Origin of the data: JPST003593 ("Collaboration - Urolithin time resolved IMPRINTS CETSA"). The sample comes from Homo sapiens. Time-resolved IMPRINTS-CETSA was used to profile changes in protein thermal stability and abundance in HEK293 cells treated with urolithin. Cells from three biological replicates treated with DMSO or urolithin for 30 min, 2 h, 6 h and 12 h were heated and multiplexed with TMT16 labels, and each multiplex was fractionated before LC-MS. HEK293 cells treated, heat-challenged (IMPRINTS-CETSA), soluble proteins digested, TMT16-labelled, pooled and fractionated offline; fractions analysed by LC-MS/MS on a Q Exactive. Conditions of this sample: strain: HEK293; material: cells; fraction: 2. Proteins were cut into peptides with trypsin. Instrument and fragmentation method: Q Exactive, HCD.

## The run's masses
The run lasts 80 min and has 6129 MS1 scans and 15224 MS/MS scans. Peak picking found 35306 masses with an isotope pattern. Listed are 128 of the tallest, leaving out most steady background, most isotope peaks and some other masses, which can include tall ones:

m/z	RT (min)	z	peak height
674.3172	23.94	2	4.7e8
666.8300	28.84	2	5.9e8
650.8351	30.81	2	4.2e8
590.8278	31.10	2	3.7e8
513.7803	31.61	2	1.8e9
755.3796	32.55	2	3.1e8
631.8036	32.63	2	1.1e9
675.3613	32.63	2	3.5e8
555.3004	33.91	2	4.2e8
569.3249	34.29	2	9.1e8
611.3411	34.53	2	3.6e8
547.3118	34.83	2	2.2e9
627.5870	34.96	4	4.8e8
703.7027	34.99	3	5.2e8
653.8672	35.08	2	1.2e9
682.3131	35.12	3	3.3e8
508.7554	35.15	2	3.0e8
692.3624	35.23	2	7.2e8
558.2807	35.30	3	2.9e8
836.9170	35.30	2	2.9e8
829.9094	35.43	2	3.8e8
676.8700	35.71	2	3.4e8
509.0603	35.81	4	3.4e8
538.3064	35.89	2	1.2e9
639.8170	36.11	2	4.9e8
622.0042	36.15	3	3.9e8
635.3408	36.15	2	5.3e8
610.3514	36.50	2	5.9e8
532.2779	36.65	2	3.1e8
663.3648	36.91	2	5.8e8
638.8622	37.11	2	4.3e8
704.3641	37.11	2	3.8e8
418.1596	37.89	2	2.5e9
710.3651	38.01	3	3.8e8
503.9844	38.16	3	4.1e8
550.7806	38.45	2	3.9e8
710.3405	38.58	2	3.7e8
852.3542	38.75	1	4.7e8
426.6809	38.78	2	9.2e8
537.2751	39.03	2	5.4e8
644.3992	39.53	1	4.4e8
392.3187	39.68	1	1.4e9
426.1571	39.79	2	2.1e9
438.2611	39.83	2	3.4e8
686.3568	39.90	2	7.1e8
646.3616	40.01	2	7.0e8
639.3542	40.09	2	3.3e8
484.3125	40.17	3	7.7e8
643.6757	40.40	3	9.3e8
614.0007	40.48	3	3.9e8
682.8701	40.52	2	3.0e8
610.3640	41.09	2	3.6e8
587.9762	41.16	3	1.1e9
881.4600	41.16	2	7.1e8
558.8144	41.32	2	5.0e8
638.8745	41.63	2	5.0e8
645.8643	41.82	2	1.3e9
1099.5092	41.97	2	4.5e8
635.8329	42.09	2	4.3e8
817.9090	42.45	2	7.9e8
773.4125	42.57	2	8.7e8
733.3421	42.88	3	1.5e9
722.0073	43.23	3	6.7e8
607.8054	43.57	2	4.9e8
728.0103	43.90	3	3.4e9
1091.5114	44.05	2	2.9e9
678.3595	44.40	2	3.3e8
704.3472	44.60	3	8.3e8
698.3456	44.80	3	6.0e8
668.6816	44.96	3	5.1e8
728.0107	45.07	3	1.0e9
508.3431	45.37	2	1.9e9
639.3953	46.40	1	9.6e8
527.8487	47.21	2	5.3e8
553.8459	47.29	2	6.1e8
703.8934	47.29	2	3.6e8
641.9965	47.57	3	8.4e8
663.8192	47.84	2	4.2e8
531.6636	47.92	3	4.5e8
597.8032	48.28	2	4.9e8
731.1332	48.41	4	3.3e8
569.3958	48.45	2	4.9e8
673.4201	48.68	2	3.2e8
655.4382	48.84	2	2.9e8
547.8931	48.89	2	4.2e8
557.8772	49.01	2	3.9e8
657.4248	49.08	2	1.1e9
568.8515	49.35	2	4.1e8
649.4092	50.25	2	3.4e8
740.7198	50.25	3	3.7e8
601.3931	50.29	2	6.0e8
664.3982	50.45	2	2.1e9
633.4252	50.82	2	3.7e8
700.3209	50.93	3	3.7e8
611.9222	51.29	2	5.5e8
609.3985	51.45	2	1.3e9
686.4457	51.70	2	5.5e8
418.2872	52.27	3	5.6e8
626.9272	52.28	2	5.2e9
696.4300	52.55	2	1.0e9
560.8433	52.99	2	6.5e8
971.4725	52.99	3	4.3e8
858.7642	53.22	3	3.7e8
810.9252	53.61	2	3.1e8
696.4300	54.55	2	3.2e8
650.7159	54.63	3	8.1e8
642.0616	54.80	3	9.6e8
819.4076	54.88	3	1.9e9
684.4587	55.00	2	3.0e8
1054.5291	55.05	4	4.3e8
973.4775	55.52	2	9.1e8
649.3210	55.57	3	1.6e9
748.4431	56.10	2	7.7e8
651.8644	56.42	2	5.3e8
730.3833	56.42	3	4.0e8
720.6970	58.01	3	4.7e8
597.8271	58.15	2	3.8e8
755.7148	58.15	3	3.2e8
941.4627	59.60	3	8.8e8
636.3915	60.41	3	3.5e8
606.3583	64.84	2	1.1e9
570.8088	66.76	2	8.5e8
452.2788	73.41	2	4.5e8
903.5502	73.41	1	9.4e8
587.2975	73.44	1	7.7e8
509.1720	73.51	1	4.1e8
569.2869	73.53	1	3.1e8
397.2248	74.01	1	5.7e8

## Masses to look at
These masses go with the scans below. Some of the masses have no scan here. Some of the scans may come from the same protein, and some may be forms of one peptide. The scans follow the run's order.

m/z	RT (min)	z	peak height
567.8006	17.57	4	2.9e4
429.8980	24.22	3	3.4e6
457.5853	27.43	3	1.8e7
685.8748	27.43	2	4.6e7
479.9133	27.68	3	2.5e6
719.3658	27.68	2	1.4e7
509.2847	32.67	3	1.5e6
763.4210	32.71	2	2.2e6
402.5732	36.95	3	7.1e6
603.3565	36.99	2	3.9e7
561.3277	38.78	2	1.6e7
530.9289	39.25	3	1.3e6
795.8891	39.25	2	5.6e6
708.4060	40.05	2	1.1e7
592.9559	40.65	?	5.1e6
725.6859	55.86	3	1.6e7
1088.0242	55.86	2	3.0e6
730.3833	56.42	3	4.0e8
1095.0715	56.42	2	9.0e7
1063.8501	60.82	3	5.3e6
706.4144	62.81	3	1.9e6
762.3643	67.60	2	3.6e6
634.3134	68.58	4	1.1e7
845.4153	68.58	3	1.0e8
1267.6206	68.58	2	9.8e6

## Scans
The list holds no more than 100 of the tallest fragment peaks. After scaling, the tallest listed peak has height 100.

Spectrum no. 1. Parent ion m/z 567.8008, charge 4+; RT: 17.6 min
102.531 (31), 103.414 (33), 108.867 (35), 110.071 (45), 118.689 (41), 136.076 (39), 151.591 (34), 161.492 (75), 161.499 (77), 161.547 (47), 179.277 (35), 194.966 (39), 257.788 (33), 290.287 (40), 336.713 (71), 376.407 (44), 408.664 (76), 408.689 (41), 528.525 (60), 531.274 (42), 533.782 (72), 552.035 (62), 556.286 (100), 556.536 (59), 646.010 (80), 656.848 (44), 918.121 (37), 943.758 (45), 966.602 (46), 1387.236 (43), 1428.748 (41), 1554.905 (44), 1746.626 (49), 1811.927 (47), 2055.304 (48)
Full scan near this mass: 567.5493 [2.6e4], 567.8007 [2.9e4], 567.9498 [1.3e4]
ID: unknown

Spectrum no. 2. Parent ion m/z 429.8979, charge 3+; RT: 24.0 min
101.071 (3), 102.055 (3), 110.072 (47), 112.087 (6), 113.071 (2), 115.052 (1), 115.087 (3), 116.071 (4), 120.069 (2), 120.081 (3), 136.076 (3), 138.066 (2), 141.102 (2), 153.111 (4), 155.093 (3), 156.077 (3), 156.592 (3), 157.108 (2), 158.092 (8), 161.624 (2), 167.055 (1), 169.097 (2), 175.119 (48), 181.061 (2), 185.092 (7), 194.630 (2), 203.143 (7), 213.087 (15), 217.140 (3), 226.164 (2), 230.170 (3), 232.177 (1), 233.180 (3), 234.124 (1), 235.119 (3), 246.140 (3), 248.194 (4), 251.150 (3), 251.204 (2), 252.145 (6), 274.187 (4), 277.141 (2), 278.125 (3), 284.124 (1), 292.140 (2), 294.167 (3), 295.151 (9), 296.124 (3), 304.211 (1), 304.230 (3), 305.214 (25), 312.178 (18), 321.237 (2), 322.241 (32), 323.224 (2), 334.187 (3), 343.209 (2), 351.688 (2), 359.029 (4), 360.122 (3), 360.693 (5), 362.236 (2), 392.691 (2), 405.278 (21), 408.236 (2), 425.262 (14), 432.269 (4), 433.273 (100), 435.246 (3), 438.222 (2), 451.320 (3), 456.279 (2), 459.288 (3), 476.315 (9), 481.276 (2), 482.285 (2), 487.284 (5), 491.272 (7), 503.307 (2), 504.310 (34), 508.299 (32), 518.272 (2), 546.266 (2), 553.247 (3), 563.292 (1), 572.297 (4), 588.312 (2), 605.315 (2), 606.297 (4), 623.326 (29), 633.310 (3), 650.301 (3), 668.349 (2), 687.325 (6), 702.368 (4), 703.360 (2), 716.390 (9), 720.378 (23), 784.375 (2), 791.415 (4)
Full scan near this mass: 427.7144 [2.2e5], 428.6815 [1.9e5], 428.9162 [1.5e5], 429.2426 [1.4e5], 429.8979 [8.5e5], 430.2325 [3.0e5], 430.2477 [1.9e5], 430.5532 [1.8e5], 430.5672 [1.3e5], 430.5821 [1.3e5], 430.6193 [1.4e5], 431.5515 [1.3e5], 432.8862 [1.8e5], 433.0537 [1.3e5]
ID: [TMTpro]-QAPDM[Oxidation]LHR
Certainty: 99%
Lower-ranked matches: none in contention
From: Ras GTPase-activating protein-binding protein 1 (G3BP1, Q13283)
What each peak is: {"175.119": "y1", "312.178": "y2", "156.592": "y2(2+)", "425.262": "y3", "572.297": "y4", "687.325": "y5", "784.375": "y6", "392.691": "y6(2+)", "433.273": "b1", "504.310": "b2", "716.390": "b4", "157.108": "y1-H2O", "158.092": "y1-NH3", "294.167": "y2-H2O", "295.151": "y2-NH3", "408.236": "y3-NH3", "508.299": "y4-CH4SO", "623.326": "y5-CH4SO", "720.378": "y6-CH4SO", "360.693": "y6-CH4SO(2+)", "791.415": "y7-CH4SO", "487.284": "b2-NH3", "405.278": "a1", "476.315": "a2", "141.102": "AP-CO internal", "169.097": "AP internal", "185.092": "PD-CO internal", "213.087": "PD internal", "251.150": "LH internal", "284.124": "APD internal", "360.122": "PDM[Oxidation] internal", "101.071": "Imm-Q", "110.072": "Imm-H", "112.087": "Imm-R-NH3", "305.214": "whole tag"}

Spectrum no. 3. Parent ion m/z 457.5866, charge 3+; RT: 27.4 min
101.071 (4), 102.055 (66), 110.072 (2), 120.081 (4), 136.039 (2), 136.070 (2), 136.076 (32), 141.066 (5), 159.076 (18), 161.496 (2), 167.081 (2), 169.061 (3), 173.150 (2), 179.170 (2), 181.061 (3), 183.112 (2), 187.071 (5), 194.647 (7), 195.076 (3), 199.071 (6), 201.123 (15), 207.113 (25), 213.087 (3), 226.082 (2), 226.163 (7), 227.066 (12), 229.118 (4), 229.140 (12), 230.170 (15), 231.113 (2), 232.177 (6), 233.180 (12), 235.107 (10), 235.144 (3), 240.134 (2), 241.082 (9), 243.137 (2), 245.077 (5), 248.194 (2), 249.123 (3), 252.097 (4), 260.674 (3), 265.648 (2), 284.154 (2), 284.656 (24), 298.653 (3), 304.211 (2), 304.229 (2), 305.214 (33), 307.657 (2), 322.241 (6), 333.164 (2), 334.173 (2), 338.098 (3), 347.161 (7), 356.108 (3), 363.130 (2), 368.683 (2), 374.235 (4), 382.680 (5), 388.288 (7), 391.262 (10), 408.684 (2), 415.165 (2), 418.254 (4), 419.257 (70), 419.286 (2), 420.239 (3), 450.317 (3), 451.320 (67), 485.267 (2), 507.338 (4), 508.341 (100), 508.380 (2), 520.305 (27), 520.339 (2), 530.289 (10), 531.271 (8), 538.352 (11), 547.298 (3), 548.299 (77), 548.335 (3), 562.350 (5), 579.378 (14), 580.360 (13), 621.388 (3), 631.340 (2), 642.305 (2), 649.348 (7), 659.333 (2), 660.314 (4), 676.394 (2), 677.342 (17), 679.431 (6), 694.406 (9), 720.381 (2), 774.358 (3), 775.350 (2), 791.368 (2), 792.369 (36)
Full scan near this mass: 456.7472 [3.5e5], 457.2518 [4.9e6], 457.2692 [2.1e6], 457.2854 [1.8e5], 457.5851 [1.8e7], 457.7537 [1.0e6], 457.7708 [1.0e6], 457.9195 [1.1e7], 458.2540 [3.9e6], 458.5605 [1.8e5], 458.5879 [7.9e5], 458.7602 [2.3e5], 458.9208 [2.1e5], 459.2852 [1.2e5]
ID: [TMTpro]-NEEDAGK[TMTpro]
Certainty: 98%
Lower-ranked matches: none in contention
From: Heterogeneous nuclear ribonucleoprotein A/B (HNRNPAB, Q99729)
What each peak is: {"451.320": "y1", "226.163": "y1(2+)", "508.341": "y2", "579.378": "y3", "694.406": "y4", "419.257": "b1", "548.299": "b2", "677.342": "b3", "792.369": "b4", "562.350": "y3-NH3", "676.394": "y4-H2O", "530.289": "b2-H2O", "531.271": "b2-NH3", "659.333": "b3-H2O", "660.314": "b3-NH3", "774.358": "b4-H2O", "391.262": "a1", "520.305": "a2", "649.348": "a3", "159.076": "DA-CO internal", "187.071": "DA internal", "227.066": "ED-H2O internal", "245.077": "ED internal", "102.055": "Imm-E", "305.214": "whole tag"}

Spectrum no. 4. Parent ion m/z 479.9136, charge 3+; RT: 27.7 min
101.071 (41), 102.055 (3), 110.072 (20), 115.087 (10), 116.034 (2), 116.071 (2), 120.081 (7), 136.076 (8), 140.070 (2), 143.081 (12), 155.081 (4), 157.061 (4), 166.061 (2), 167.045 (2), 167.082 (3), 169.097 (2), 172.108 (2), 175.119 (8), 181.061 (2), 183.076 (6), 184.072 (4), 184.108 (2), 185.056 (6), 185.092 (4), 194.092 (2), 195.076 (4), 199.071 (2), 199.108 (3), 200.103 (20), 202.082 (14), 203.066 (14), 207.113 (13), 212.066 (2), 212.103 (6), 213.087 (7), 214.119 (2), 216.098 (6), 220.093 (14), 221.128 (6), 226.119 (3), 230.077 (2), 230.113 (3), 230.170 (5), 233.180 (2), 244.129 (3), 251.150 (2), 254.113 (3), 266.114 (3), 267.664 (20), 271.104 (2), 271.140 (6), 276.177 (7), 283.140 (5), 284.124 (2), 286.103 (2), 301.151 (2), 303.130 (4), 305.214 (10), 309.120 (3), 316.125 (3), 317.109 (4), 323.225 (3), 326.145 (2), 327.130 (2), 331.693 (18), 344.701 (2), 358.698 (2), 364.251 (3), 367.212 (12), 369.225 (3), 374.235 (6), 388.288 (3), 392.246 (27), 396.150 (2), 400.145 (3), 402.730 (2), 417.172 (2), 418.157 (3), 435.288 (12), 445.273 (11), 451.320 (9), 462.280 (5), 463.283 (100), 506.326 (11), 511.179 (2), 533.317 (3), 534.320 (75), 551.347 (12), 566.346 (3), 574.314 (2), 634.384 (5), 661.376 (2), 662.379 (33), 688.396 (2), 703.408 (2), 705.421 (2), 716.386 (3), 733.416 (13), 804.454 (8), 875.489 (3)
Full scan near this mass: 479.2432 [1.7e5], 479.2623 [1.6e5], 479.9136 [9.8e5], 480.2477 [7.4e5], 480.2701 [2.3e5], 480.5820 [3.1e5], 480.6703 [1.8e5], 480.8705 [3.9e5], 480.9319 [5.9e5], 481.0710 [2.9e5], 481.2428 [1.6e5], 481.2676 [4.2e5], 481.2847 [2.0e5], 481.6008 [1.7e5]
ID: [TMTpro]-SAAQAAAQTNSN
Certainty: 99%
Lower-ranked matches: none in contention
From: SERPINE1 mRNA-binding protein 1 (SERBP1, Q8NC51)
What each peak is: {"220.093": "y2", "392.246": "b1", "463.283": "b2", "534.320": "b3", "662.379": "b4", "733.416": "b5", "804.454": "b6", "875.489": "b7", "116.034": "y1-NH3", "202.082": "y2-H2O", "203.066": "y2-NH3", "316.125": "y3-H2O", "317.109": "y3-NH3", "417.172": "y4-H2O", "418.157": "y4-NH3", "445.273": "b2-H2O", "716.386": "b5-NH3", "364.251": "a1", "435.288": "a2", "506.326": "a3", "634.384": "a4", "705.421": "a5", "115.087": "AA-CO internal", "143.081": "AA internal", "172.108": "AQ-CO internal", "200.103": "AQ internal", "212.103": "QT-H2O internal", "214.119": "AAA internal", "216.098": "TN internal", "230.113": "QT internal", "271.140": "AAQ internal", "283.140": "AQT-H2O internal", "301.151": "AQT internal", "303.130": "TNS internal", "101.071": "Imm-Q", "305.214": "whole tag"}

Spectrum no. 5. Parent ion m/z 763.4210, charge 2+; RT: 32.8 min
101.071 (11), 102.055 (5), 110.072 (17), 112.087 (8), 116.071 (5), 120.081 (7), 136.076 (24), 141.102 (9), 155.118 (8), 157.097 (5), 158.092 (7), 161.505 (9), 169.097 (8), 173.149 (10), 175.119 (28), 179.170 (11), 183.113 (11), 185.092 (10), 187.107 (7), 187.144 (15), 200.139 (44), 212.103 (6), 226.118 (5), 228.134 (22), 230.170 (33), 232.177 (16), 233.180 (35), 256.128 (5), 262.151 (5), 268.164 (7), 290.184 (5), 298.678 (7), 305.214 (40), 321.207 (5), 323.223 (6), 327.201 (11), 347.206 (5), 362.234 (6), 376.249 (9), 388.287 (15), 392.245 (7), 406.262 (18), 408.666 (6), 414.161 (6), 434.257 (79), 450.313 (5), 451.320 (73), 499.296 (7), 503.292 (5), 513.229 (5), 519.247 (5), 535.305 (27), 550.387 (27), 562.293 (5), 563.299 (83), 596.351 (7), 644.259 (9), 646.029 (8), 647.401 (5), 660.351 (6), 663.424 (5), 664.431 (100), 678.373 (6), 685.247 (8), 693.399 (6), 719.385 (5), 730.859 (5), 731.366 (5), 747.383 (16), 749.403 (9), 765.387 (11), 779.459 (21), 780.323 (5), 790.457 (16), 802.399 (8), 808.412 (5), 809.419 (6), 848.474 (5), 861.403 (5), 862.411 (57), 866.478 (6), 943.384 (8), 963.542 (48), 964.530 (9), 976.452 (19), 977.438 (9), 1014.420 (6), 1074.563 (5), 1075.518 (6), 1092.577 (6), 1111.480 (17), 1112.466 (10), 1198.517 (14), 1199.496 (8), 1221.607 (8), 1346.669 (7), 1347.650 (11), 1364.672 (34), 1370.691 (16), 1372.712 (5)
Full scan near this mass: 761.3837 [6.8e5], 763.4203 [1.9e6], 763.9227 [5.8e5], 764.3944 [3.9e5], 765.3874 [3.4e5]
ID: [TMTpro]-EEPSN[Deamidated]NVK[TMTpro]
Certainty: 99%
Lower-ranked matches: none in contention
From: Importin subunit beta-1 (KPNB1, Q14974)
What each peak is: {"451.320": "y1", "550.387": "y2", "664.431": "y3", "779.459": "y4", "963.542": "y6", "1092.577": "y7", "434.257": "b1", "563.299": "b2", "660.351": "b3", "747.383": "b4", "862.411": "b5", "976.452": "b6", "1075.518": "b7", "647.401": "y3-NH3", "848.474": "y5-H2O", "406.262": "a1", "535.305": "a2", "719.385": "a4", "157.097": "PS-CO internal", "185.092": "PS internal", "414.161": "PSN[Deamidated]N internal", "513.229": "PSN[Deamidated]NV internal", "102.055": "Imm-E", "305.214": "whole tag"}

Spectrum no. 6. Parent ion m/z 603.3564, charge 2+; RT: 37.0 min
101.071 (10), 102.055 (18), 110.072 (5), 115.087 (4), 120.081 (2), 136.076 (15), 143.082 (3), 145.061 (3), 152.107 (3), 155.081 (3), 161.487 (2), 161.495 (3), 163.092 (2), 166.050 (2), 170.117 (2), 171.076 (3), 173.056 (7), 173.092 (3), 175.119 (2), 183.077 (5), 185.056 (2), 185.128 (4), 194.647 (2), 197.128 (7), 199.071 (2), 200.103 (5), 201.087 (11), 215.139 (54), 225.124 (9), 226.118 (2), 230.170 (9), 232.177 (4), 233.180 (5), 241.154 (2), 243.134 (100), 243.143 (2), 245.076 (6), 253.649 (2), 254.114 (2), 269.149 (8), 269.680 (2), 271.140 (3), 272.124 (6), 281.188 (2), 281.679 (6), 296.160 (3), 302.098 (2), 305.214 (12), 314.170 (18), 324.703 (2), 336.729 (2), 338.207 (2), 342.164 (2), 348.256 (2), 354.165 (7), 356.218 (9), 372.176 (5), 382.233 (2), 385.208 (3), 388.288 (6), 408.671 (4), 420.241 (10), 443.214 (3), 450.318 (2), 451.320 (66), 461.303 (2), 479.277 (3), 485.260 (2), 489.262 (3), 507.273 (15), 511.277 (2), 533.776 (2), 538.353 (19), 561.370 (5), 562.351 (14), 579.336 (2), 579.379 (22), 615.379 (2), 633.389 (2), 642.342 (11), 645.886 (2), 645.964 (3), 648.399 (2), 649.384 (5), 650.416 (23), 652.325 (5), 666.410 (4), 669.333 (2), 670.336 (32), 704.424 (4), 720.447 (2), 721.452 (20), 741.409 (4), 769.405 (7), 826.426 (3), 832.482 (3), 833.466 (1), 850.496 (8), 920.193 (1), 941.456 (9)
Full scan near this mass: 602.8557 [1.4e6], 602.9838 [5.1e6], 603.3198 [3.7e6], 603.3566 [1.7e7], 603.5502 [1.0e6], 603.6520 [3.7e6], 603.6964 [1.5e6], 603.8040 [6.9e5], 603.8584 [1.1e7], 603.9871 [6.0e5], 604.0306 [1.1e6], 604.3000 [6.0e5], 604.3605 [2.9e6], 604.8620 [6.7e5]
ID: LELEAAQK[TMTpro]
Certainty: 99%
Lower-ranked matches: none in contention
From: Importin subunit beta-1 (KPNB1, Q14974)
What each peak is: {"451.320": "y1", "579.379": "y2", "650.416": "y3", "721.452": "y4", "850.496": "y5", "243.134": "b2", "356.218": "b3", "485.260": "b4", "561.370": "y2-H2O", "562.351": "y2-NH3", "633.389": "y3-NH3", "704.424": "y4-NH3", "832.482": "y5-H2O", "833.466": "y5-NH3", "225.124": "b2-H2O", "338.207": "b3-H2O", "215.139": "a2", "115.087": "AA-CO internal", "143.082": "AA internal", "173.092": "EA-CO internal", "183.077": "EA-H2O internal", "200.103": "AQ internal", "201.087": "EA internal", "254.114": "EAA-H2O internal", "271.140": "AAQ internal", "272.124": "EAA internal", "296.160": "LEA-H2O internal", "314.170": "LEA internal", "354.165": "ELE-H2O internal", "372.176": "ELE internal", "385.208": "LEAA internal", "443.214": "ELEA internal", "101.071": "Imm-Q", "102.055": "Imm-E", "305.214": "whole tag"}

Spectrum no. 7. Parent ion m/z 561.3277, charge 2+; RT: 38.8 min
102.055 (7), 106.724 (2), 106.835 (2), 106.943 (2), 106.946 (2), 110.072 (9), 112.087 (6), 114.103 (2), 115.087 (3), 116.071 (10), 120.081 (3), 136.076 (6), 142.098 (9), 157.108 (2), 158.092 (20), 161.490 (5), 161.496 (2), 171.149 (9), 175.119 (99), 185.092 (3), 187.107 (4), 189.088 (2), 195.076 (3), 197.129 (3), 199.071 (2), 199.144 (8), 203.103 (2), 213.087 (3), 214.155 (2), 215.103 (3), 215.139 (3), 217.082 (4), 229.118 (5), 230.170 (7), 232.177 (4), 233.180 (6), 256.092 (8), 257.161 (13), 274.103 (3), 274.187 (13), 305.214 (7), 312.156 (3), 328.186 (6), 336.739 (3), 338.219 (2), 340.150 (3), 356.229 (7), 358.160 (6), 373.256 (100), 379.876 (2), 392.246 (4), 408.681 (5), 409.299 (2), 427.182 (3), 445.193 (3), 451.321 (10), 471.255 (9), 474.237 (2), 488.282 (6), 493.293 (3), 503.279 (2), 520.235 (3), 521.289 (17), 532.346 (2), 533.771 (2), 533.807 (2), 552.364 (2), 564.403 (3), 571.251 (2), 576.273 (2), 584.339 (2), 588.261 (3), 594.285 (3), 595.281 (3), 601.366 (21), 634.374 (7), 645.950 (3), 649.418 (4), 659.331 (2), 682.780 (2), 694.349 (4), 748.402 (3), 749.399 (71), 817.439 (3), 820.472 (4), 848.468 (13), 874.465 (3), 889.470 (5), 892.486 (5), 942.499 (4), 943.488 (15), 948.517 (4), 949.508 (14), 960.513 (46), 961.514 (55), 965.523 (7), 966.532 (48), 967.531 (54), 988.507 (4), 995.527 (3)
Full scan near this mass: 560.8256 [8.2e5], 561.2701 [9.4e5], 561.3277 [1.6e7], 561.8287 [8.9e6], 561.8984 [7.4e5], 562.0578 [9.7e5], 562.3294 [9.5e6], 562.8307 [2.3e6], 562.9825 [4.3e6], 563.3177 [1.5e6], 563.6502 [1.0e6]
ID: [TMTpro]-SELDVVR
Certainty: 98%
Lower-ranked matches: none in contention
From: TOM1-like protein 2 (TOM1L2, Q6ZVM7)
What each peak is: {"175.119": "y1", "274.187": "y2", "373.256": "y3", "488.282": "y4", "601.366": "y5", "392.246": "b1", "521.289": "b2", "634.374": "b3", "749.399": "b4", "848.468": "b5", "157.108": "y1-H2O", "158.092": "y1-NH3", "257.161": "y2-NH3", "356.229": "y3-NH3", "471.255": "y4-NH3", "584.339": "y5-NH3", "503.279": "b2-H2O", "493.293": "a2", "820.472": "a5", "171.149": "VV-CO internal", "187.107": "DV-CO internal", "199.144": "VV internal", "215.103": "DV internal", "229.118": "LD internal", "328.186": "LDV internal", "340.150": "ELD-H2O internal", "358.160": "ELD internal", "102.055": "Imm-E", "112.087": "Imm-R-NH3", "305.214": "whole tag"}

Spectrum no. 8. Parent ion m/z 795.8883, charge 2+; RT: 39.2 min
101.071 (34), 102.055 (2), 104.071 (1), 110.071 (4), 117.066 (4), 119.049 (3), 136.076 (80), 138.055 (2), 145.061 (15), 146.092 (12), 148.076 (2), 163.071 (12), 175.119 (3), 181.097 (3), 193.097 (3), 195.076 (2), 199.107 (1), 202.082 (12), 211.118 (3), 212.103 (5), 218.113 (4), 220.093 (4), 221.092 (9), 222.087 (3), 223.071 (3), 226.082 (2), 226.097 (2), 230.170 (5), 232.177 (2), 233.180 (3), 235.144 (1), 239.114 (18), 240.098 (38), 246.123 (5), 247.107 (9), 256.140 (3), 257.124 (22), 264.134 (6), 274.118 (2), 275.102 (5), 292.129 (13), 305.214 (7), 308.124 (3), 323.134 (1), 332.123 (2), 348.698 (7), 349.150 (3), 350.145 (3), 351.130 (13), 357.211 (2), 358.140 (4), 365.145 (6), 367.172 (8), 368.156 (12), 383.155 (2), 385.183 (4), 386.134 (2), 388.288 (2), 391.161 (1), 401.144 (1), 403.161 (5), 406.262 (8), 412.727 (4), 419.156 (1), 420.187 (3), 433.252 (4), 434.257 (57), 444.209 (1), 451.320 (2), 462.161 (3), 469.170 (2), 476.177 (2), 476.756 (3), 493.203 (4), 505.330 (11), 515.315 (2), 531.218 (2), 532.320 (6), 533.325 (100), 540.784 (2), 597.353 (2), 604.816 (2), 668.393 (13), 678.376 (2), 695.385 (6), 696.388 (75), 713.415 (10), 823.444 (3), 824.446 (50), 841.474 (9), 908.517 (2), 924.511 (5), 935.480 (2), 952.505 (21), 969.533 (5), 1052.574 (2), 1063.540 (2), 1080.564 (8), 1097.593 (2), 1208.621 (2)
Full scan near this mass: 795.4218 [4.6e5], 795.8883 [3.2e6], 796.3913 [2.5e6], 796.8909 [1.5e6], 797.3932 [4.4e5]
ID: [TMTpro]-EVYQQQQYGSG
Certainty: 99%
Lower-ranked matches: none in contention
From: Heterogeneous nuclear ribonucleoprotein A/B (HNRNPAB, Q99729)
What each peak is: {"163.071": "y2", "220.093": "y3", "383.155": "y4", "434.257": "b1", "533.325": "b2", "696.388": "b3", "824.446": "b4", "952.505": "b5", "1080.564": "b6", "1208.621": "b7", "145.061": "y2-H2O", "202.082": "y3-H2O", "365.145": "y4-H2O", "493.203": "y5-H2O", "515.315": "b2-H2O", "678.376": "b3-H2O", "935.480": "b5-NH3", "1063.540": "b6-NH3", "406.262": "a1", "505.330": "a2", "668.393": "a3", "924.511": "a5", "1052.574": "a6", "193.097": "YG-CO internal", "221.092": "YG internal", "257.124": "QQ internal", "264.134": "YQ-CO internal", "292.129": "YQ internal", "308.124": "YGS internal", "349.150": "QYG internal", "385.183": "QQQ internal", "420.187": "YQQ internal", "101.071": "Imm-Q", "102.055": "Imm-E", "136.076": "Imm-Y", "305.214": "whole tag"}

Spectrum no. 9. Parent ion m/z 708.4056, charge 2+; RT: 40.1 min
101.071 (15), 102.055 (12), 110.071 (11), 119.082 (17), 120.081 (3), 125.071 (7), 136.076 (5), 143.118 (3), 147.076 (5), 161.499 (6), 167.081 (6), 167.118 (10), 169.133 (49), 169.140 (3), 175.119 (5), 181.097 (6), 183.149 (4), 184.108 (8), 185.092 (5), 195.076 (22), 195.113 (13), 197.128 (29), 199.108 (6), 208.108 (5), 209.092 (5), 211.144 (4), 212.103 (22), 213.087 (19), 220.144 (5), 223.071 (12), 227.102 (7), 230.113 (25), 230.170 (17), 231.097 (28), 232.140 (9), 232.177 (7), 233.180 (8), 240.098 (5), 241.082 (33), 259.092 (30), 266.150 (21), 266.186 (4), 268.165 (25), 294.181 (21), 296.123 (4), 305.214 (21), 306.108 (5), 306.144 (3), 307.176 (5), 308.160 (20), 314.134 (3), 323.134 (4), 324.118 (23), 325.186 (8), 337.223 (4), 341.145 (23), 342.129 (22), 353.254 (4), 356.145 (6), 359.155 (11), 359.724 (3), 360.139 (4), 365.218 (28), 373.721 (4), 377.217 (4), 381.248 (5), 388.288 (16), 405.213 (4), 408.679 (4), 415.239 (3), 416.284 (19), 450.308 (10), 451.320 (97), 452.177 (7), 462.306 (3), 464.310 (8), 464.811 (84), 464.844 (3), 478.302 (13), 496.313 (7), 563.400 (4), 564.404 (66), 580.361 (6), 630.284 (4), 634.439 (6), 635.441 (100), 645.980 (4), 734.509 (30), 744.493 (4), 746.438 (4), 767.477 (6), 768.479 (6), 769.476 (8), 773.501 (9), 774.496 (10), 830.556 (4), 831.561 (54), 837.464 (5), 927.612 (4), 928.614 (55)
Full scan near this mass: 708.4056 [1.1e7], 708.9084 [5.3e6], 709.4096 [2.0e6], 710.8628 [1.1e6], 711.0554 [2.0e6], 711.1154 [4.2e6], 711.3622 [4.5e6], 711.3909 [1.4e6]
ID: EETQPPVALK[TMTpro]
Certainty: 99%
Lower-ranked matches: none in contention
From: SERPINE1 mRNA-binding protein 1 (SERBP1, Q8NC51)
What each peak is: {"451.320": "y1", "564.404": "y2", "635.441": "y3", "734.509": "y4", "831.561": "y5", "416.284": "y5(2+)", "928.614": "y6", "464.811": "y6(2+)", "259.092": "b2", "360.139": "b3", "241.082": "b2-H2O", "342.129": "b3-H2O", "102.055": "a1", "231.097": "a2", "167.118": "PP-CO internal", "169.133": "PV-CO internal", "195.113": "PP internal", "197.128": "PV internal", "212.103": "TQ-H2O internal", "230.113": "TQ internal", "268.165": "PVA internal", "294.181": "PPV internal", "341.145": "ETQ-H2O internal", "359.155": "ETQ internal", "365.218": "PPVA internal", "381.248": "PVAL internal", "478.302": "PPVAL internal", "101.071": "Imm-Q", "305.214": "whole tag"}

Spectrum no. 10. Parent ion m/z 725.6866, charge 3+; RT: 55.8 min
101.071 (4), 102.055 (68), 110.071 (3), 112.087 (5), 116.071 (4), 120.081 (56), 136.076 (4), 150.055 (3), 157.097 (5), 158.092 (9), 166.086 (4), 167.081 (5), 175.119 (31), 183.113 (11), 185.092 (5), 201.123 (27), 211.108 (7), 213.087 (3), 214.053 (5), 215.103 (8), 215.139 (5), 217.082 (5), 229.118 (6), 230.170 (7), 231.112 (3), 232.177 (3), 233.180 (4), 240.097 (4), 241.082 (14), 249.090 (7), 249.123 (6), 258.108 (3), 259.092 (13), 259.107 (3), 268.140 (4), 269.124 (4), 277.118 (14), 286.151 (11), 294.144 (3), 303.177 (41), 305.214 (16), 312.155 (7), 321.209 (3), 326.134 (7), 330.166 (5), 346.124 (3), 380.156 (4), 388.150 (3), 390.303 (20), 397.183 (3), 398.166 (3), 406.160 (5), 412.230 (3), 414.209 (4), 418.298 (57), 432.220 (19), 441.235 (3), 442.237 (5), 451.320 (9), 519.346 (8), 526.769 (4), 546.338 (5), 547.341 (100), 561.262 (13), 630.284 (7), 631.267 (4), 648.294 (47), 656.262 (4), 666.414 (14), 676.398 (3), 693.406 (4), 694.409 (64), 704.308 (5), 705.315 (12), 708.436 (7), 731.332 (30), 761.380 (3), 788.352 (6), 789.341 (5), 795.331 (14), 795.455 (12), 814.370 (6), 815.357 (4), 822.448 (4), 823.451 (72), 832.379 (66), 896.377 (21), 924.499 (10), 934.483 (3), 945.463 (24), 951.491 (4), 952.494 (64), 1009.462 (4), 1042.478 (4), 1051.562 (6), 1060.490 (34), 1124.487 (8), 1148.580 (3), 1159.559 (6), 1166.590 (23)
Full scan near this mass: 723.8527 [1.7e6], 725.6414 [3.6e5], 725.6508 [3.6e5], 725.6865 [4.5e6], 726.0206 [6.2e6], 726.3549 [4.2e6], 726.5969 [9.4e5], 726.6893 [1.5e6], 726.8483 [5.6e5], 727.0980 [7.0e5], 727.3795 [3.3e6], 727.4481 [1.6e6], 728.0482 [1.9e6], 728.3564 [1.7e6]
ID: [TMTpro]-IEFEEVDITM[Oxidation]SEEQR
Certainty: 99%
Lower-ranked matches: none in contention
From: SH3 domain-binding glutamic acid-rich-like protein 2 (SH3BGRL2, Q9UJC5)
What each peak is: {"175.119": "y1", "303.177": "y2", "432.220": "y3", "561.262": "y4", "648.294": "y5", "795.331": "y6", "398.166": "y6(2+)", "896.377": "y7", "1009.462": "y8", "1124.487": "y9", "418.298": "b1", "547.341": "b2", "694.409": "b3", "823.451": "b4", "952.494": "b5", "1051.562": "b6", "1166.590": "b7", "158.092": "y1-NH3", "286.151": "y2-NH3", "414.209": "y3-H2O", "630.284": "y5-H2O", "631.267": "y5-NH3", "731.332": "y6-CH4SO", "832.379": "y7-CH4SO", "945.463": "y8-CH4SO", "1060.490": "y9-CH4SO", "1159.559": "y10-CH4SO", "676.398": "b3-H2O", "934.483": "b5-H2O", "1148.580": "b7-H2O", "390.303": "a1", "519.346": "a2", "666.414": "a3", "795.455": "a4", "924.499": "a5", "201.123": "EV-CO internal", "211.108": "EV-H2O internal", "215.103": "VD internal", "215.139": "IT internal", "217.082": "SE internal", "229.118": "EV internal", "240.097": "EQ-H2O internal", "241.082": "EE-H2O internal", "249.090": "TM[Oxidation] internal", "249.123": "EF-CO internal", "258.108": "EQ internal", "259.092": "EE internal", "259.107": "EF-H2O internal", "277.118": "EF internal", "312.155": "DIT-H2O internal", "330.166": "DIT internal", "346.124": "SEE internal", "388.150": "EFE-H2O internal", "406.160": "EFE internal", "101.071": "Imm-Q", "102.055": "Imm-E", "112.087": "Imm-R-NH3", "120.081": "Imm-F", "305.214": "whole tag"}

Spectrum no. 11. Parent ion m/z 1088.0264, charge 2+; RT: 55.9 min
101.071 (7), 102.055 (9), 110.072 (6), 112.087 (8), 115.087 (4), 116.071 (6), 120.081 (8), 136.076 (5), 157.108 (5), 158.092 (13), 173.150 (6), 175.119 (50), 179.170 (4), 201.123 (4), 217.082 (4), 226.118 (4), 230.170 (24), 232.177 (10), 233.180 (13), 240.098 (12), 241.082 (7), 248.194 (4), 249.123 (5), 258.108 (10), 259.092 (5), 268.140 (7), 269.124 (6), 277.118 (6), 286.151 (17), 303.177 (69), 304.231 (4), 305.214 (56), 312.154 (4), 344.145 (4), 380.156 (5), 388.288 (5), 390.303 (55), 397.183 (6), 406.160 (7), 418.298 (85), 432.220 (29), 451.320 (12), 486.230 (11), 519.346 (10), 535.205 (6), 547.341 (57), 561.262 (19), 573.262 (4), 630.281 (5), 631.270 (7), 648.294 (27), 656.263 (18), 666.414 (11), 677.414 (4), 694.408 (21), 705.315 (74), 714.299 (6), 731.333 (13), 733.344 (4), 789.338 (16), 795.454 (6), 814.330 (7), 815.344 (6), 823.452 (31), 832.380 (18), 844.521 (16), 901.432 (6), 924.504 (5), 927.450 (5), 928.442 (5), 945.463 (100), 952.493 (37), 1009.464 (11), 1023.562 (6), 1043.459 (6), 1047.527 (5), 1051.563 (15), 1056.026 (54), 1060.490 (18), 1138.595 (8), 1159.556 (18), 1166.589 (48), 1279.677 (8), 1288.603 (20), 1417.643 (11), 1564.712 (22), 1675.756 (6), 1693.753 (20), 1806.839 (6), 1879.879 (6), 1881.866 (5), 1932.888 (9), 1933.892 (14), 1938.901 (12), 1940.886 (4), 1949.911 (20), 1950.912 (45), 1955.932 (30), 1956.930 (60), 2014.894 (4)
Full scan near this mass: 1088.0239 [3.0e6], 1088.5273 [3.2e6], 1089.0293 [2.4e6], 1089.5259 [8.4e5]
The same neutral mass as scan 10, in a different charge state and at about the same time. Recurring here: that scan's b6, b7, y1, y2, y3, y4, y5 and y8.
ID: [TMTpro]-IEFEEVDITM[Oxidation]SEEQR
Certainty: 99%
Lower-ranked matches: none in contention
From: SH3 domain-binding glutamic acid-rich-like protein 2 (SH3BGRL2, Q9UJC5)
What each peak is: {"175.119": "y1", "303.177": "y2", "432.220": "y3", "561.262": "y4", "648.294": "y5", "1009.464": "y8", "418.298": "b1", "547.341": "b2", "694.408": "b3", "823.452": "b4", "952.493": "b5", "1051.563": "b6", "1166.589": "b7", "1279.677": "b8", "157.108": "y1-H2O", "158.092": "y1-NH3", "286.151": "y2-NH3", "630.281": "y5-H2O", "631.270": "y5-NH3", "731.333": "y6-CH4SO", "832.380": "y7-CH4SO", "945.463": "y8-CH4SO", "1060.490": "y9-CH4SO", "1159.556": "y10-CH4SO", "1288.603": "y11-CH4SO", "1417.643": "y12-CH4SO", "1564.712": "y13-CH4SO", "1693.753": "y14-CH4SO", "390.303": "a1", "519.346": "a2", "666.414": "a3", "795.454": "a4", "924.504": "a5", "1023.562": "a6", "1138.595": "a7", "1056.026": "p-CH4SO(2+)", "344.145": "EVD internal", "406.160": "EFE internal", "535.205": "EFEE internal", "101.071": "Imm-Q", "102.055": "Imm-E", "112.087": "Imm-R-NH3", "120.081": "Imm-F", "305.214": "whole tag"}

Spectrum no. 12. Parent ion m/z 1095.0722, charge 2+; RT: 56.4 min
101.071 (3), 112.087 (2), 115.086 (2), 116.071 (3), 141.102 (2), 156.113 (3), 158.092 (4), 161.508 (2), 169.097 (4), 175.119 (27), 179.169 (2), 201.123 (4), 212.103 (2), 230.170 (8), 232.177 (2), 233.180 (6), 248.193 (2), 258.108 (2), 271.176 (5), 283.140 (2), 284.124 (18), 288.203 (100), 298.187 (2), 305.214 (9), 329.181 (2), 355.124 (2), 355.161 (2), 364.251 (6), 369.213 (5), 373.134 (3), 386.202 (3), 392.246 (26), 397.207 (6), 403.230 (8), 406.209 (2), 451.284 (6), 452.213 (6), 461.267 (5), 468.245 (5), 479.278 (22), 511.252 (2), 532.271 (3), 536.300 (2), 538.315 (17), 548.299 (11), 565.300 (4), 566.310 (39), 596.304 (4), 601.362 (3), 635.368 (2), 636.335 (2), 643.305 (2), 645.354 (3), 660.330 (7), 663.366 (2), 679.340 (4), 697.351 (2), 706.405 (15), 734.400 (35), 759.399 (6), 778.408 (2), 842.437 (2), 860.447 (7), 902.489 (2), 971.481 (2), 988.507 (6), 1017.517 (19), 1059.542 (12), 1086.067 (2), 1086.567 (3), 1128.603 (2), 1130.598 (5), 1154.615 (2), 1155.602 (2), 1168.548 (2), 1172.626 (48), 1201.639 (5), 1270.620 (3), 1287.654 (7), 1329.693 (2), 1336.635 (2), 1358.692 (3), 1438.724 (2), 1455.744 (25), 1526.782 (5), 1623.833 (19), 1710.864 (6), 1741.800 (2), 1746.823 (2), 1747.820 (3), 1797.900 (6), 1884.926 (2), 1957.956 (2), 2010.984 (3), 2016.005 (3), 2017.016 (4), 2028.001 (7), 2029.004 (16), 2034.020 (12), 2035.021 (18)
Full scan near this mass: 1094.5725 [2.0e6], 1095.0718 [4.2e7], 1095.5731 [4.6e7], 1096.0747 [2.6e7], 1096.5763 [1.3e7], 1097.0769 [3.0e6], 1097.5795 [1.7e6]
ID: [TMTpro]-SSSPAPADIAQTVQEDLR
Certainty: 99%
Lower-ranked matches: none in contention
From: Ras GTPase-activating protein-binding protein 1 (G3BP1, Q13283)
What each peak is: {"175.119": "y1", "288.203": "y2", "403.230": "y3", "532.271": "y4", "660.330": "y5", "759.399": "y6", "860.447": "y7", "988.507": "y8", "1059.542": "y9", "1172.626": "y10", "1287.654": "y11", "1358.692": "y12", "1455.744": "y13", "1526.782": "y14", "1623.833": "y15", "1710.864": "y16", "1797.900": "y17", "392.246": "b1", "479.278": "b2", "566.310": "b3", "663.366": "b4", "734.400": "b5", "902.489": "b7", "1017.517": "b8", "1130.598": "b9", "1201.639": "b10", "1329.693": "b11", "158.092": "y1-NH3", "271.176": "y2-NH3", "386.202": "y3-NH3", "643.305": "y5-NH3", "842.437": "y7-H2O", "971.481": "y8-NH3", "1154.615": "y10-H2O", "1155.602": "y10-NH3", "1270.620": "y11-NH3", "1438.724": "y13-NH3", "461.267": "b2-H2O", "548.299": "b3-H2O", "645.354": "b4-H2O", "1884.926": "b16-NH3", "364.251": "a1", "451.284": "a2", "538.315": "a3", "635.368": "a4", "706.405": "a5", "1086.067": "p-H2O(2+)", "1086.567": "p-NH3(2+)", "141.102": "PA-CO internal", "169.097": "PA internal", "201.123": "TV internal", "258.108": "QE internal", "284.124": "PAD internal", "329.181": "QTV internal", "355.124": "QED-H2O internal", "355.161": "APAD internal", "373.134": "QED internal", "397.207": "PADI internal", "452.213": "PAPAD internal", "468.245": "PADIA internal", "565.300": "PAPADI internal", "596.304": "PADIAQ internal", "101.071": "Imm-Q", "112.087": "Imm-R-NH3", "305.214": "whole tag"}

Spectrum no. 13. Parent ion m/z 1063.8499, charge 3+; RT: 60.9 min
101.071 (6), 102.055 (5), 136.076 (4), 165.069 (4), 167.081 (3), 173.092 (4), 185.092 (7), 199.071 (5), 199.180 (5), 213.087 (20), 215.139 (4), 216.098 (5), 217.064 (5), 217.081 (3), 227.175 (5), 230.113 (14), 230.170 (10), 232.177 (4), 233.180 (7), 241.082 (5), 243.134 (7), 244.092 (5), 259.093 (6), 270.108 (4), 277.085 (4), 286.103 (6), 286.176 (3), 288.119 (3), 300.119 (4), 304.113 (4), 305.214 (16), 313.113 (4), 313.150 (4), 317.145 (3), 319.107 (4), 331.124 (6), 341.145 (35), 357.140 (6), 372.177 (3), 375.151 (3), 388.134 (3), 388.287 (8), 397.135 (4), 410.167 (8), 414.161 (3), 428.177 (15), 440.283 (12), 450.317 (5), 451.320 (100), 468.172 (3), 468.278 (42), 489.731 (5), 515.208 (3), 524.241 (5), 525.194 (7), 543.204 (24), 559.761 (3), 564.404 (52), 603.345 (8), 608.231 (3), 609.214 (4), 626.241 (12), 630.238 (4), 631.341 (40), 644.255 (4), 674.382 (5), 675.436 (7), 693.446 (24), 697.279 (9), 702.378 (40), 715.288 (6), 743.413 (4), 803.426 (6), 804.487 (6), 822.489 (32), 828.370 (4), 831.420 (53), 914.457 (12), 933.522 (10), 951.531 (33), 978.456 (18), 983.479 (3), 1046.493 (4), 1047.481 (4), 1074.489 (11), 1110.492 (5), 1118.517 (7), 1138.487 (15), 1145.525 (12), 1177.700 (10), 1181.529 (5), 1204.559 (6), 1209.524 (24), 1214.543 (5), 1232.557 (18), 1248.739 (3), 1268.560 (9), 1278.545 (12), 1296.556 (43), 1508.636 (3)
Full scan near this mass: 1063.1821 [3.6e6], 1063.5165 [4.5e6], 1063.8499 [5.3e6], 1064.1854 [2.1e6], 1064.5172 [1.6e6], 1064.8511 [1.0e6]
ID: [TMTpro]-YYAEM[Oxidation]C[Carbamidomethyl]ASPDQSDTALLEEELK[TMTpro] picked at isotope +2
Certainty: 99%
Lower-ranked matches: none in contention
From: Glucose 1,6-bisphosphate synthase (PGM2L1, Q6PCE3)
What each peak is: {"451.320": "y1", "564.404": "y2", "693.446": "y3", "822.489": "y4", "951.531": "y5", "1177.700": "y7", "1248.739": "y8", "468.278": "b1", "631.341": "b2", "702.378": "b3", "831.420": "b4", "978.456": "b5", "1138.487": "b6", "1209.524": "b7", "1296.556": "b8", "1508.636": "b10", "675.436": "y3-H2O", "933.522": "y5-H2O", "914.457": "b5-CH4SO", "1074.489": "b6-CH4SO", "1145.525": "b7-CH4SO", "1232.557": "b8-CH4SO", "1278.545": "b8-H2O", "440.283": "a1", "603.345": "a2", "674.382": "a3", "803.426": "a4", "1110.492": "a6", "1181.529": "a7", "1268.560": "a8", "167.081": "SP-H2O internal", "173.092": "TA internal", "185.092": "SP internal", "199.071": "DT-H2O internal", "199.180": "LL-CO internal", "213.087": "PD internal", "215.139": "LE-CO internal", "216.098": "QS internal", "217.081": "DT internal", "227.175": "LL internal", "241.082": "EE-H2O internal", "243.134": "LE internal", "244.092": "DQ internal", "259.093": "EE internal", "270.108": "DTA-H2O internal", "277.085": "EM[Oxidation] internal", "286.103": "SDT-H2O internal", "286.176": "TAL internal", "288.119": "DTA internal", "300.119": "SPD internal", "304.113": "SDT internal", "313.113": "DQS-H2O internal", "319.107": "C[Carbamidomethyl]AS internal", "331.124": "DQS internal", "341.145": "PDQ internal", "372.177": "LEE internal", "375.151": "SDTA internal", "388.134": "EEE internal", "428.177": "SPDQ internal", "543.204": "PDQSD internal", "644.255": "PDQSDT internal", "101.071": "Imm-Q", "102.055": "Imm-E", "136.076": "Imm-Y", "305.214": "whole tag"}

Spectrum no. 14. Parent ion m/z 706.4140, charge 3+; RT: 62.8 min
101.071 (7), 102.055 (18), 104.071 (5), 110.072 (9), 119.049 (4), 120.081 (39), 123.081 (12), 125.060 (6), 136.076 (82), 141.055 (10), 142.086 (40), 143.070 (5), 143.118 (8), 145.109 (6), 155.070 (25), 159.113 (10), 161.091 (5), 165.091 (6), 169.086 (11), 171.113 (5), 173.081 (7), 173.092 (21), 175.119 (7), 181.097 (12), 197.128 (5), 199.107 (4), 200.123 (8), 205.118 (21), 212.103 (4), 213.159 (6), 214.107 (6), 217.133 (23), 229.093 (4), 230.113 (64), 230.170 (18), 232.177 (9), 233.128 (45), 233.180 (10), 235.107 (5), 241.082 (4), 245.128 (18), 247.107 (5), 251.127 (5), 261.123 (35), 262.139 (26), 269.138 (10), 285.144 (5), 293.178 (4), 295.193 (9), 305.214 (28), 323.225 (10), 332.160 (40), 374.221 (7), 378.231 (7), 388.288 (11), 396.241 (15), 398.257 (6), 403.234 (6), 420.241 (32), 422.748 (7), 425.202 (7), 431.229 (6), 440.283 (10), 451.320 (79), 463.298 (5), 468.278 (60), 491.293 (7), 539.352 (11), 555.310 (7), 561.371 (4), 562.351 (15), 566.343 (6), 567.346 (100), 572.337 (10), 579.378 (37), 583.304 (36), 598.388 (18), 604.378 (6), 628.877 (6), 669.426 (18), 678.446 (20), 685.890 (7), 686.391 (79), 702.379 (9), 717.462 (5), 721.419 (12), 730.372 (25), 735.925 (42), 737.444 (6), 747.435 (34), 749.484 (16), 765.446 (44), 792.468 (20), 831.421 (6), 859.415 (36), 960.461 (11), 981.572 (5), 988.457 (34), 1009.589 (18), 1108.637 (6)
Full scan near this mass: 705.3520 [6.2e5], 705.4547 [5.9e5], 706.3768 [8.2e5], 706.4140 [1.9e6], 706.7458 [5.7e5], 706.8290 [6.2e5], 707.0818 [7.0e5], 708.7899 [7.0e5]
ID: [TMTpro]-YVPTPFVPYAVQK[TMTpro]
Certainty: 99%
Lower-ranked matches: none in contention
From: Glucose 1,6-bisphosphate synthase (PGM2L1, Q6PCE3)
What each peak is: {"451.320": "y1", "579.378": "y2", "678.446": "y3", "749.484": "y4", "468.278": "b1", "567.346": "b2", "765.446": "b4", "1108.637": "b7", "561.371": "y2-H2O", "562.351": "y2-NH3", "747.435": "b4-H2O", "440.283": "a1", "539.352": "a2", "332.160": "PYA internal", "431.229": "VPYA internal", "101.071": "Imm-Q", "120.081": "Imm-F", "136.076": "Imm-Y", "305.214": "whole tag"}

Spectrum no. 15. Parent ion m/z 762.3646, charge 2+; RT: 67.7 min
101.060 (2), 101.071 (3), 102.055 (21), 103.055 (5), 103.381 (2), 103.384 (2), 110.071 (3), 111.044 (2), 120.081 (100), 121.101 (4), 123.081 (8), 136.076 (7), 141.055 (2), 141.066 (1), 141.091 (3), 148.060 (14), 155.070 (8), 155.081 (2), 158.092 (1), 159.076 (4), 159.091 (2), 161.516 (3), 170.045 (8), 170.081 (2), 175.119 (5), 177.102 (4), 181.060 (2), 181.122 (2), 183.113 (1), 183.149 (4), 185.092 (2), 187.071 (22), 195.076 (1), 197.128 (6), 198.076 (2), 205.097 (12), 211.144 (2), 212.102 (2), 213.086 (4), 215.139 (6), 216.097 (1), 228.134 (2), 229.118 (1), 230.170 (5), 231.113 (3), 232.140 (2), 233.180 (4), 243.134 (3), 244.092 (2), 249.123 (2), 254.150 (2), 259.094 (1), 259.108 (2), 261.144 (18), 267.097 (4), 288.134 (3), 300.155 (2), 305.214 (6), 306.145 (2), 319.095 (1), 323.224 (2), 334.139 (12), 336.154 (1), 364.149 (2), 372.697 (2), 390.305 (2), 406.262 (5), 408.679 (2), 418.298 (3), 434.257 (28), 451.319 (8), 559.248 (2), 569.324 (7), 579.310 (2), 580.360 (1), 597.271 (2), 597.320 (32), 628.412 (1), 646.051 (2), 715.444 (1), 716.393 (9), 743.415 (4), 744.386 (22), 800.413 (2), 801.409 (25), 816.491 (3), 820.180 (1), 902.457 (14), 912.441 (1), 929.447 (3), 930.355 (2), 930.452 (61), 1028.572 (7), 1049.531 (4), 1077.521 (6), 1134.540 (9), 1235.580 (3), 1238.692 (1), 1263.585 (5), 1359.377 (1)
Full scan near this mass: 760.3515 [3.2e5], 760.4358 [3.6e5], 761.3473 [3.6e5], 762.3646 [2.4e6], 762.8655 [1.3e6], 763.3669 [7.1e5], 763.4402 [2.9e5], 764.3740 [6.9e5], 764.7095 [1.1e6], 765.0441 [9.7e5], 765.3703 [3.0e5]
ID: [TMTpro]-EYFGEFGEIE
Certainty: 99%
Lower-ranked matches: none in contention
From: Heterogeneous nuclear ribonucleoprotein A/B (HNRNPAB, Q99729)
What each peak is: {"148.060": "y1", "261.144": "y2", "434.257": "b1", "597.320": "b2", "744.386": "b3", "801.409": "b4", "930.452": "b5", "1077.521": "b6", "1134.540": "b7", "1263.585": "b8", "243.134": "y2-H2O", "579.310": "b2-H2O", "912.441": "b5-H2O", "406.262": "a1", "569.324": "a2", "716.393": "a3", "902.457": "a5", "1049.531": "a6", "159.076": "GE-CO internal", "177.102": "FG-CO internal", "187.071": "GE internal", "205.097": "FG internal", "300.155": "GEI internal", "334.139": "FGE internal", "102.055": "Imm-E", "120.081": "Imm-F", "136.076": "Imm-Y", "305.214": "whole tag"}

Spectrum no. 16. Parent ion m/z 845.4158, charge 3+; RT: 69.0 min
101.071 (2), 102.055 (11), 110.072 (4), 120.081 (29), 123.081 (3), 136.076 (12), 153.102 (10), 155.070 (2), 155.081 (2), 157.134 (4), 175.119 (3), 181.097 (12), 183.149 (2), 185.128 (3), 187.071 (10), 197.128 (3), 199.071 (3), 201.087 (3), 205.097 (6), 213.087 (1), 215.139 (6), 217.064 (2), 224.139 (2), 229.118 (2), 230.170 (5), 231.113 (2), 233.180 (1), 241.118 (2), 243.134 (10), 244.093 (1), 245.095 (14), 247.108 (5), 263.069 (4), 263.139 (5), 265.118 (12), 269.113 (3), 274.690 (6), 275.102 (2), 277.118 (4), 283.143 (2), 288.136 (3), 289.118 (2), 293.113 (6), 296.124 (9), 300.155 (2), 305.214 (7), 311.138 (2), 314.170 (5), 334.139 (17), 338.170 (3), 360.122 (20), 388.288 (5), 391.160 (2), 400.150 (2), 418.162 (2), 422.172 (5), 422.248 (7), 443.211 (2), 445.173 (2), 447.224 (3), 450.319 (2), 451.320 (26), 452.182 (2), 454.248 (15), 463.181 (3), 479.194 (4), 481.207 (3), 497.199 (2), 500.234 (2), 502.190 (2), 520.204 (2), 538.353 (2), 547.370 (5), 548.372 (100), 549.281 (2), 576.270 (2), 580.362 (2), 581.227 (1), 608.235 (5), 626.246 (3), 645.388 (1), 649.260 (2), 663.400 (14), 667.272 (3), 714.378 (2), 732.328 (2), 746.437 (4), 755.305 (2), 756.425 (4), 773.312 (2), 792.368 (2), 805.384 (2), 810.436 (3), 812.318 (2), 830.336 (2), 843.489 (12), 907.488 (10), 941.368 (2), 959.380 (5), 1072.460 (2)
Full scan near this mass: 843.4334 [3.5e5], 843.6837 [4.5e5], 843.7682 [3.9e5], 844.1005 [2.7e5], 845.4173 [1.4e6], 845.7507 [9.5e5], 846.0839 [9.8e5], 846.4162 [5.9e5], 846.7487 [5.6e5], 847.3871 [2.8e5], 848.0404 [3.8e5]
ID: EYFGEFGEIEAIELPM[Oxidation]DPK[TMTpro]
Certainty: 99%
Lower-ranked matches: none in contention
From: Heterogeneous nuclear ribonucleoprotein A/B (HNRNPAB, Q99729)
What each peak is: {"451.320": "y1", "548.372": "y2", "274.690": "y2(2+)", "663.400": "y3", "810.436": "y4", "907.488": "y5", "454.248": "y5(2+)", "293.113": "b2", "497.199": "b4", "626.246": "b5", "773.312": "b6", "830.336": "b7", "959.380": "b8", "1072.460": "b9", "645.388": "y3-H2O", "746.437": "y4-CH4SO", "843.489": "y5-CH4SO", "422.248": "y5-CH4SO(2+)", "275.102": "b2-H2O", "422.172": "b3-H2O", "479.194": "b4-H2O", "608.235": "b5-H2O", "755.305": "b6-H2O", "812.318": "b7-H2O", "941.368": "b8-H2O", "102.055": "a1", "265.118": "a2", "157.134": "AI-CO internal", "185.128": "AI internal", "187.071": "GE internal", "201.087": "EA internal", "205.097": "FG internal", "213.087": "DP internal", "215.139": "EI-CO internal", "243.134": "EI internal", "245.095": "PM[Oxidation] internal", "263.069": "M[Oxidation]D internal", "277.118": "EF internal", "283.143": "YF-CO internal", "300.155": "GEI internal", "311.138": "YF internal", "314.170": "IEA internal", "334.139": "FGE internal", "360.122": "PM[Oxidation]D internal", "391.160": "GEFG internal", "443.211": "EIEA internal", "447.224": "FGEI internal", "463.181": "EFGE internal", "481.207": "FGEF internal", "120.081": "Imm-F", "136.076": "Imm-Y", "305.214": "whole tag"}

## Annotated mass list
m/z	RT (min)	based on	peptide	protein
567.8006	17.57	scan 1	not assigned	-
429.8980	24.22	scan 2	[TMTpro]-QAPDM[Oxidation]LHR	G3BP1
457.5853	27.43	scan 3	[TMTpro]-NEEDAGK[TMTpro]	HNRNPAB
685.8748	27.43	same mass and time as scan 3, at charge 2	[TMTpro]-NEEDAGK[TMTpro]	HNRNPAB
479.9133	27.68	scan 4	[TMTpro]-SAAQAAAQTNSN	SERBP1
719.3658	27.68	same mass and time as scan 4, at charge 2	[TMTpro]-SAAQAAAQTNSN	SERBP1
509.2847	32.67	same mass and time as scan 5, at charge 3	[TMTpro]-EEPSN[Deamidated]NVK[TMTpro]	KPNB1
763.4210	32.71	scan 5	[TMTpro]-EEPSN[Deamidated]NVK[TMTpro]	KPNB1
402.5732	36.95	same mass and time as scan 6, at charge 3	LELEAAQK[TMTpro]	KPNB1
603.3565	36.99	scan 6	LELEAAQK[TMTpro]	KPNB1
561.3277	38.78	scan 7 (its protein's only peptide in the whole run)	[TMTpro]-SELDVVR	TOM1L2 (rests on one peptide)
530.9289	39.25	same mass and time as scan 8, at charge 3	[TMTpro]-EVYQQQQYGSG	HNRNPAB
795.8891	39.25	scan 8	[TMTpro]-EVYQQQQYGSG	HNRNPAB
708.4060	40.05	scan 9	EETQPPVALK[TMTpro]	SERBP1
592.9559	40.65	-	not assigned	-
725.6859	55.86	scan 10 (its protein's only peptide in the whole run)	[TMTpro]-IEFEEVDITM[Oxidation]SEEQR	SH3BGRL2 (rests on one peptide)
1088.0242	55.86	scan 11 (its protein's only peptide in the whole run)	[TMTpro]-IEFEEVDITM[Oxidation]SEEQR	SH3BGRL2 (rests on one peptide)
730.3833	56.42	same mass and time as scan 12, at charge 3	[TMTpro]-SSSPAPADIAQTVQEDLR	G3BP1
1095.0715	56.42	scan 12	[TMTpro]-SSSPAPADIAQTVQEDLR	G3BP1
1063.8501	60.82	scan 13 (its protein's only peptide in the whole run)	[TMTpro]-YYAEM[Oxidation]C[Carbamidomethyl]ASPDQSDTALLEEELK[TMTpro] picked at isotope +2	PGM2L1 (rests on one peptide)
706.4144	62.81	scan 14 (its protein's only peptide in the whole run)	[TMTpro]-YVPTPFVPYAVQK[TMTpro]	PGM2L1 (rests on one peptide)
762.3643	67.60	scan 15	[TMTpro]-EYFGEFGEIE	HNRNPAB
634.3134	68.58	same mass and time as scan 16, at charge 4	EYFGEFGEIEAIELPM[Oxidation]DPK[TMTpro]	HNRNPAB
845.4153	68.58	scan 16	EYFGEFGEIEAIELPM[Oxidation]DPK[TMTpro]	HNRNPAB
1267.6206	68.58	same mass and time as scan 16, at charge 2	EYFGEFGEIEAIELPM[Oxidation]DPK[TMTpro]	HNRNPAB

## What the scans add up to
- Scans 2 and 12: 2 peptides of Ras GTPase-activating protein-binding protein 1 (G3BP1, Q13283). These scans cover residues 25-32 and 230-247 of its 466 residues.
- Scans 3, 8, 15 and 16: 4 peptides of Heterogeneous nuclear ribonucleoprotein A/B (HNRNPAB, Q99729). These scans cover residues 64-70, 172-190 and 233-243 of its 332 residues.
- Scans 4 and 9: 2 peptides of SERPINE1 mRNA-binding protein 1 (SERBP1, Q8NC51). These scans cover residues 53-64 and 93-102 of its 408 residues.
- Scans 5 and 6: 2 peptides of Importin subunit beta-1 (KPNB1, Q14974). These scans cover residues 16-23 and 184-191 of its 876 residues.
- Scans 13 and 14: 2 peptides of Glucose 1,6-bisphosphate synthase (PGM2L1, Q6PCE3). These scans cover residues 151-163 and 578-599 of its 622 residues.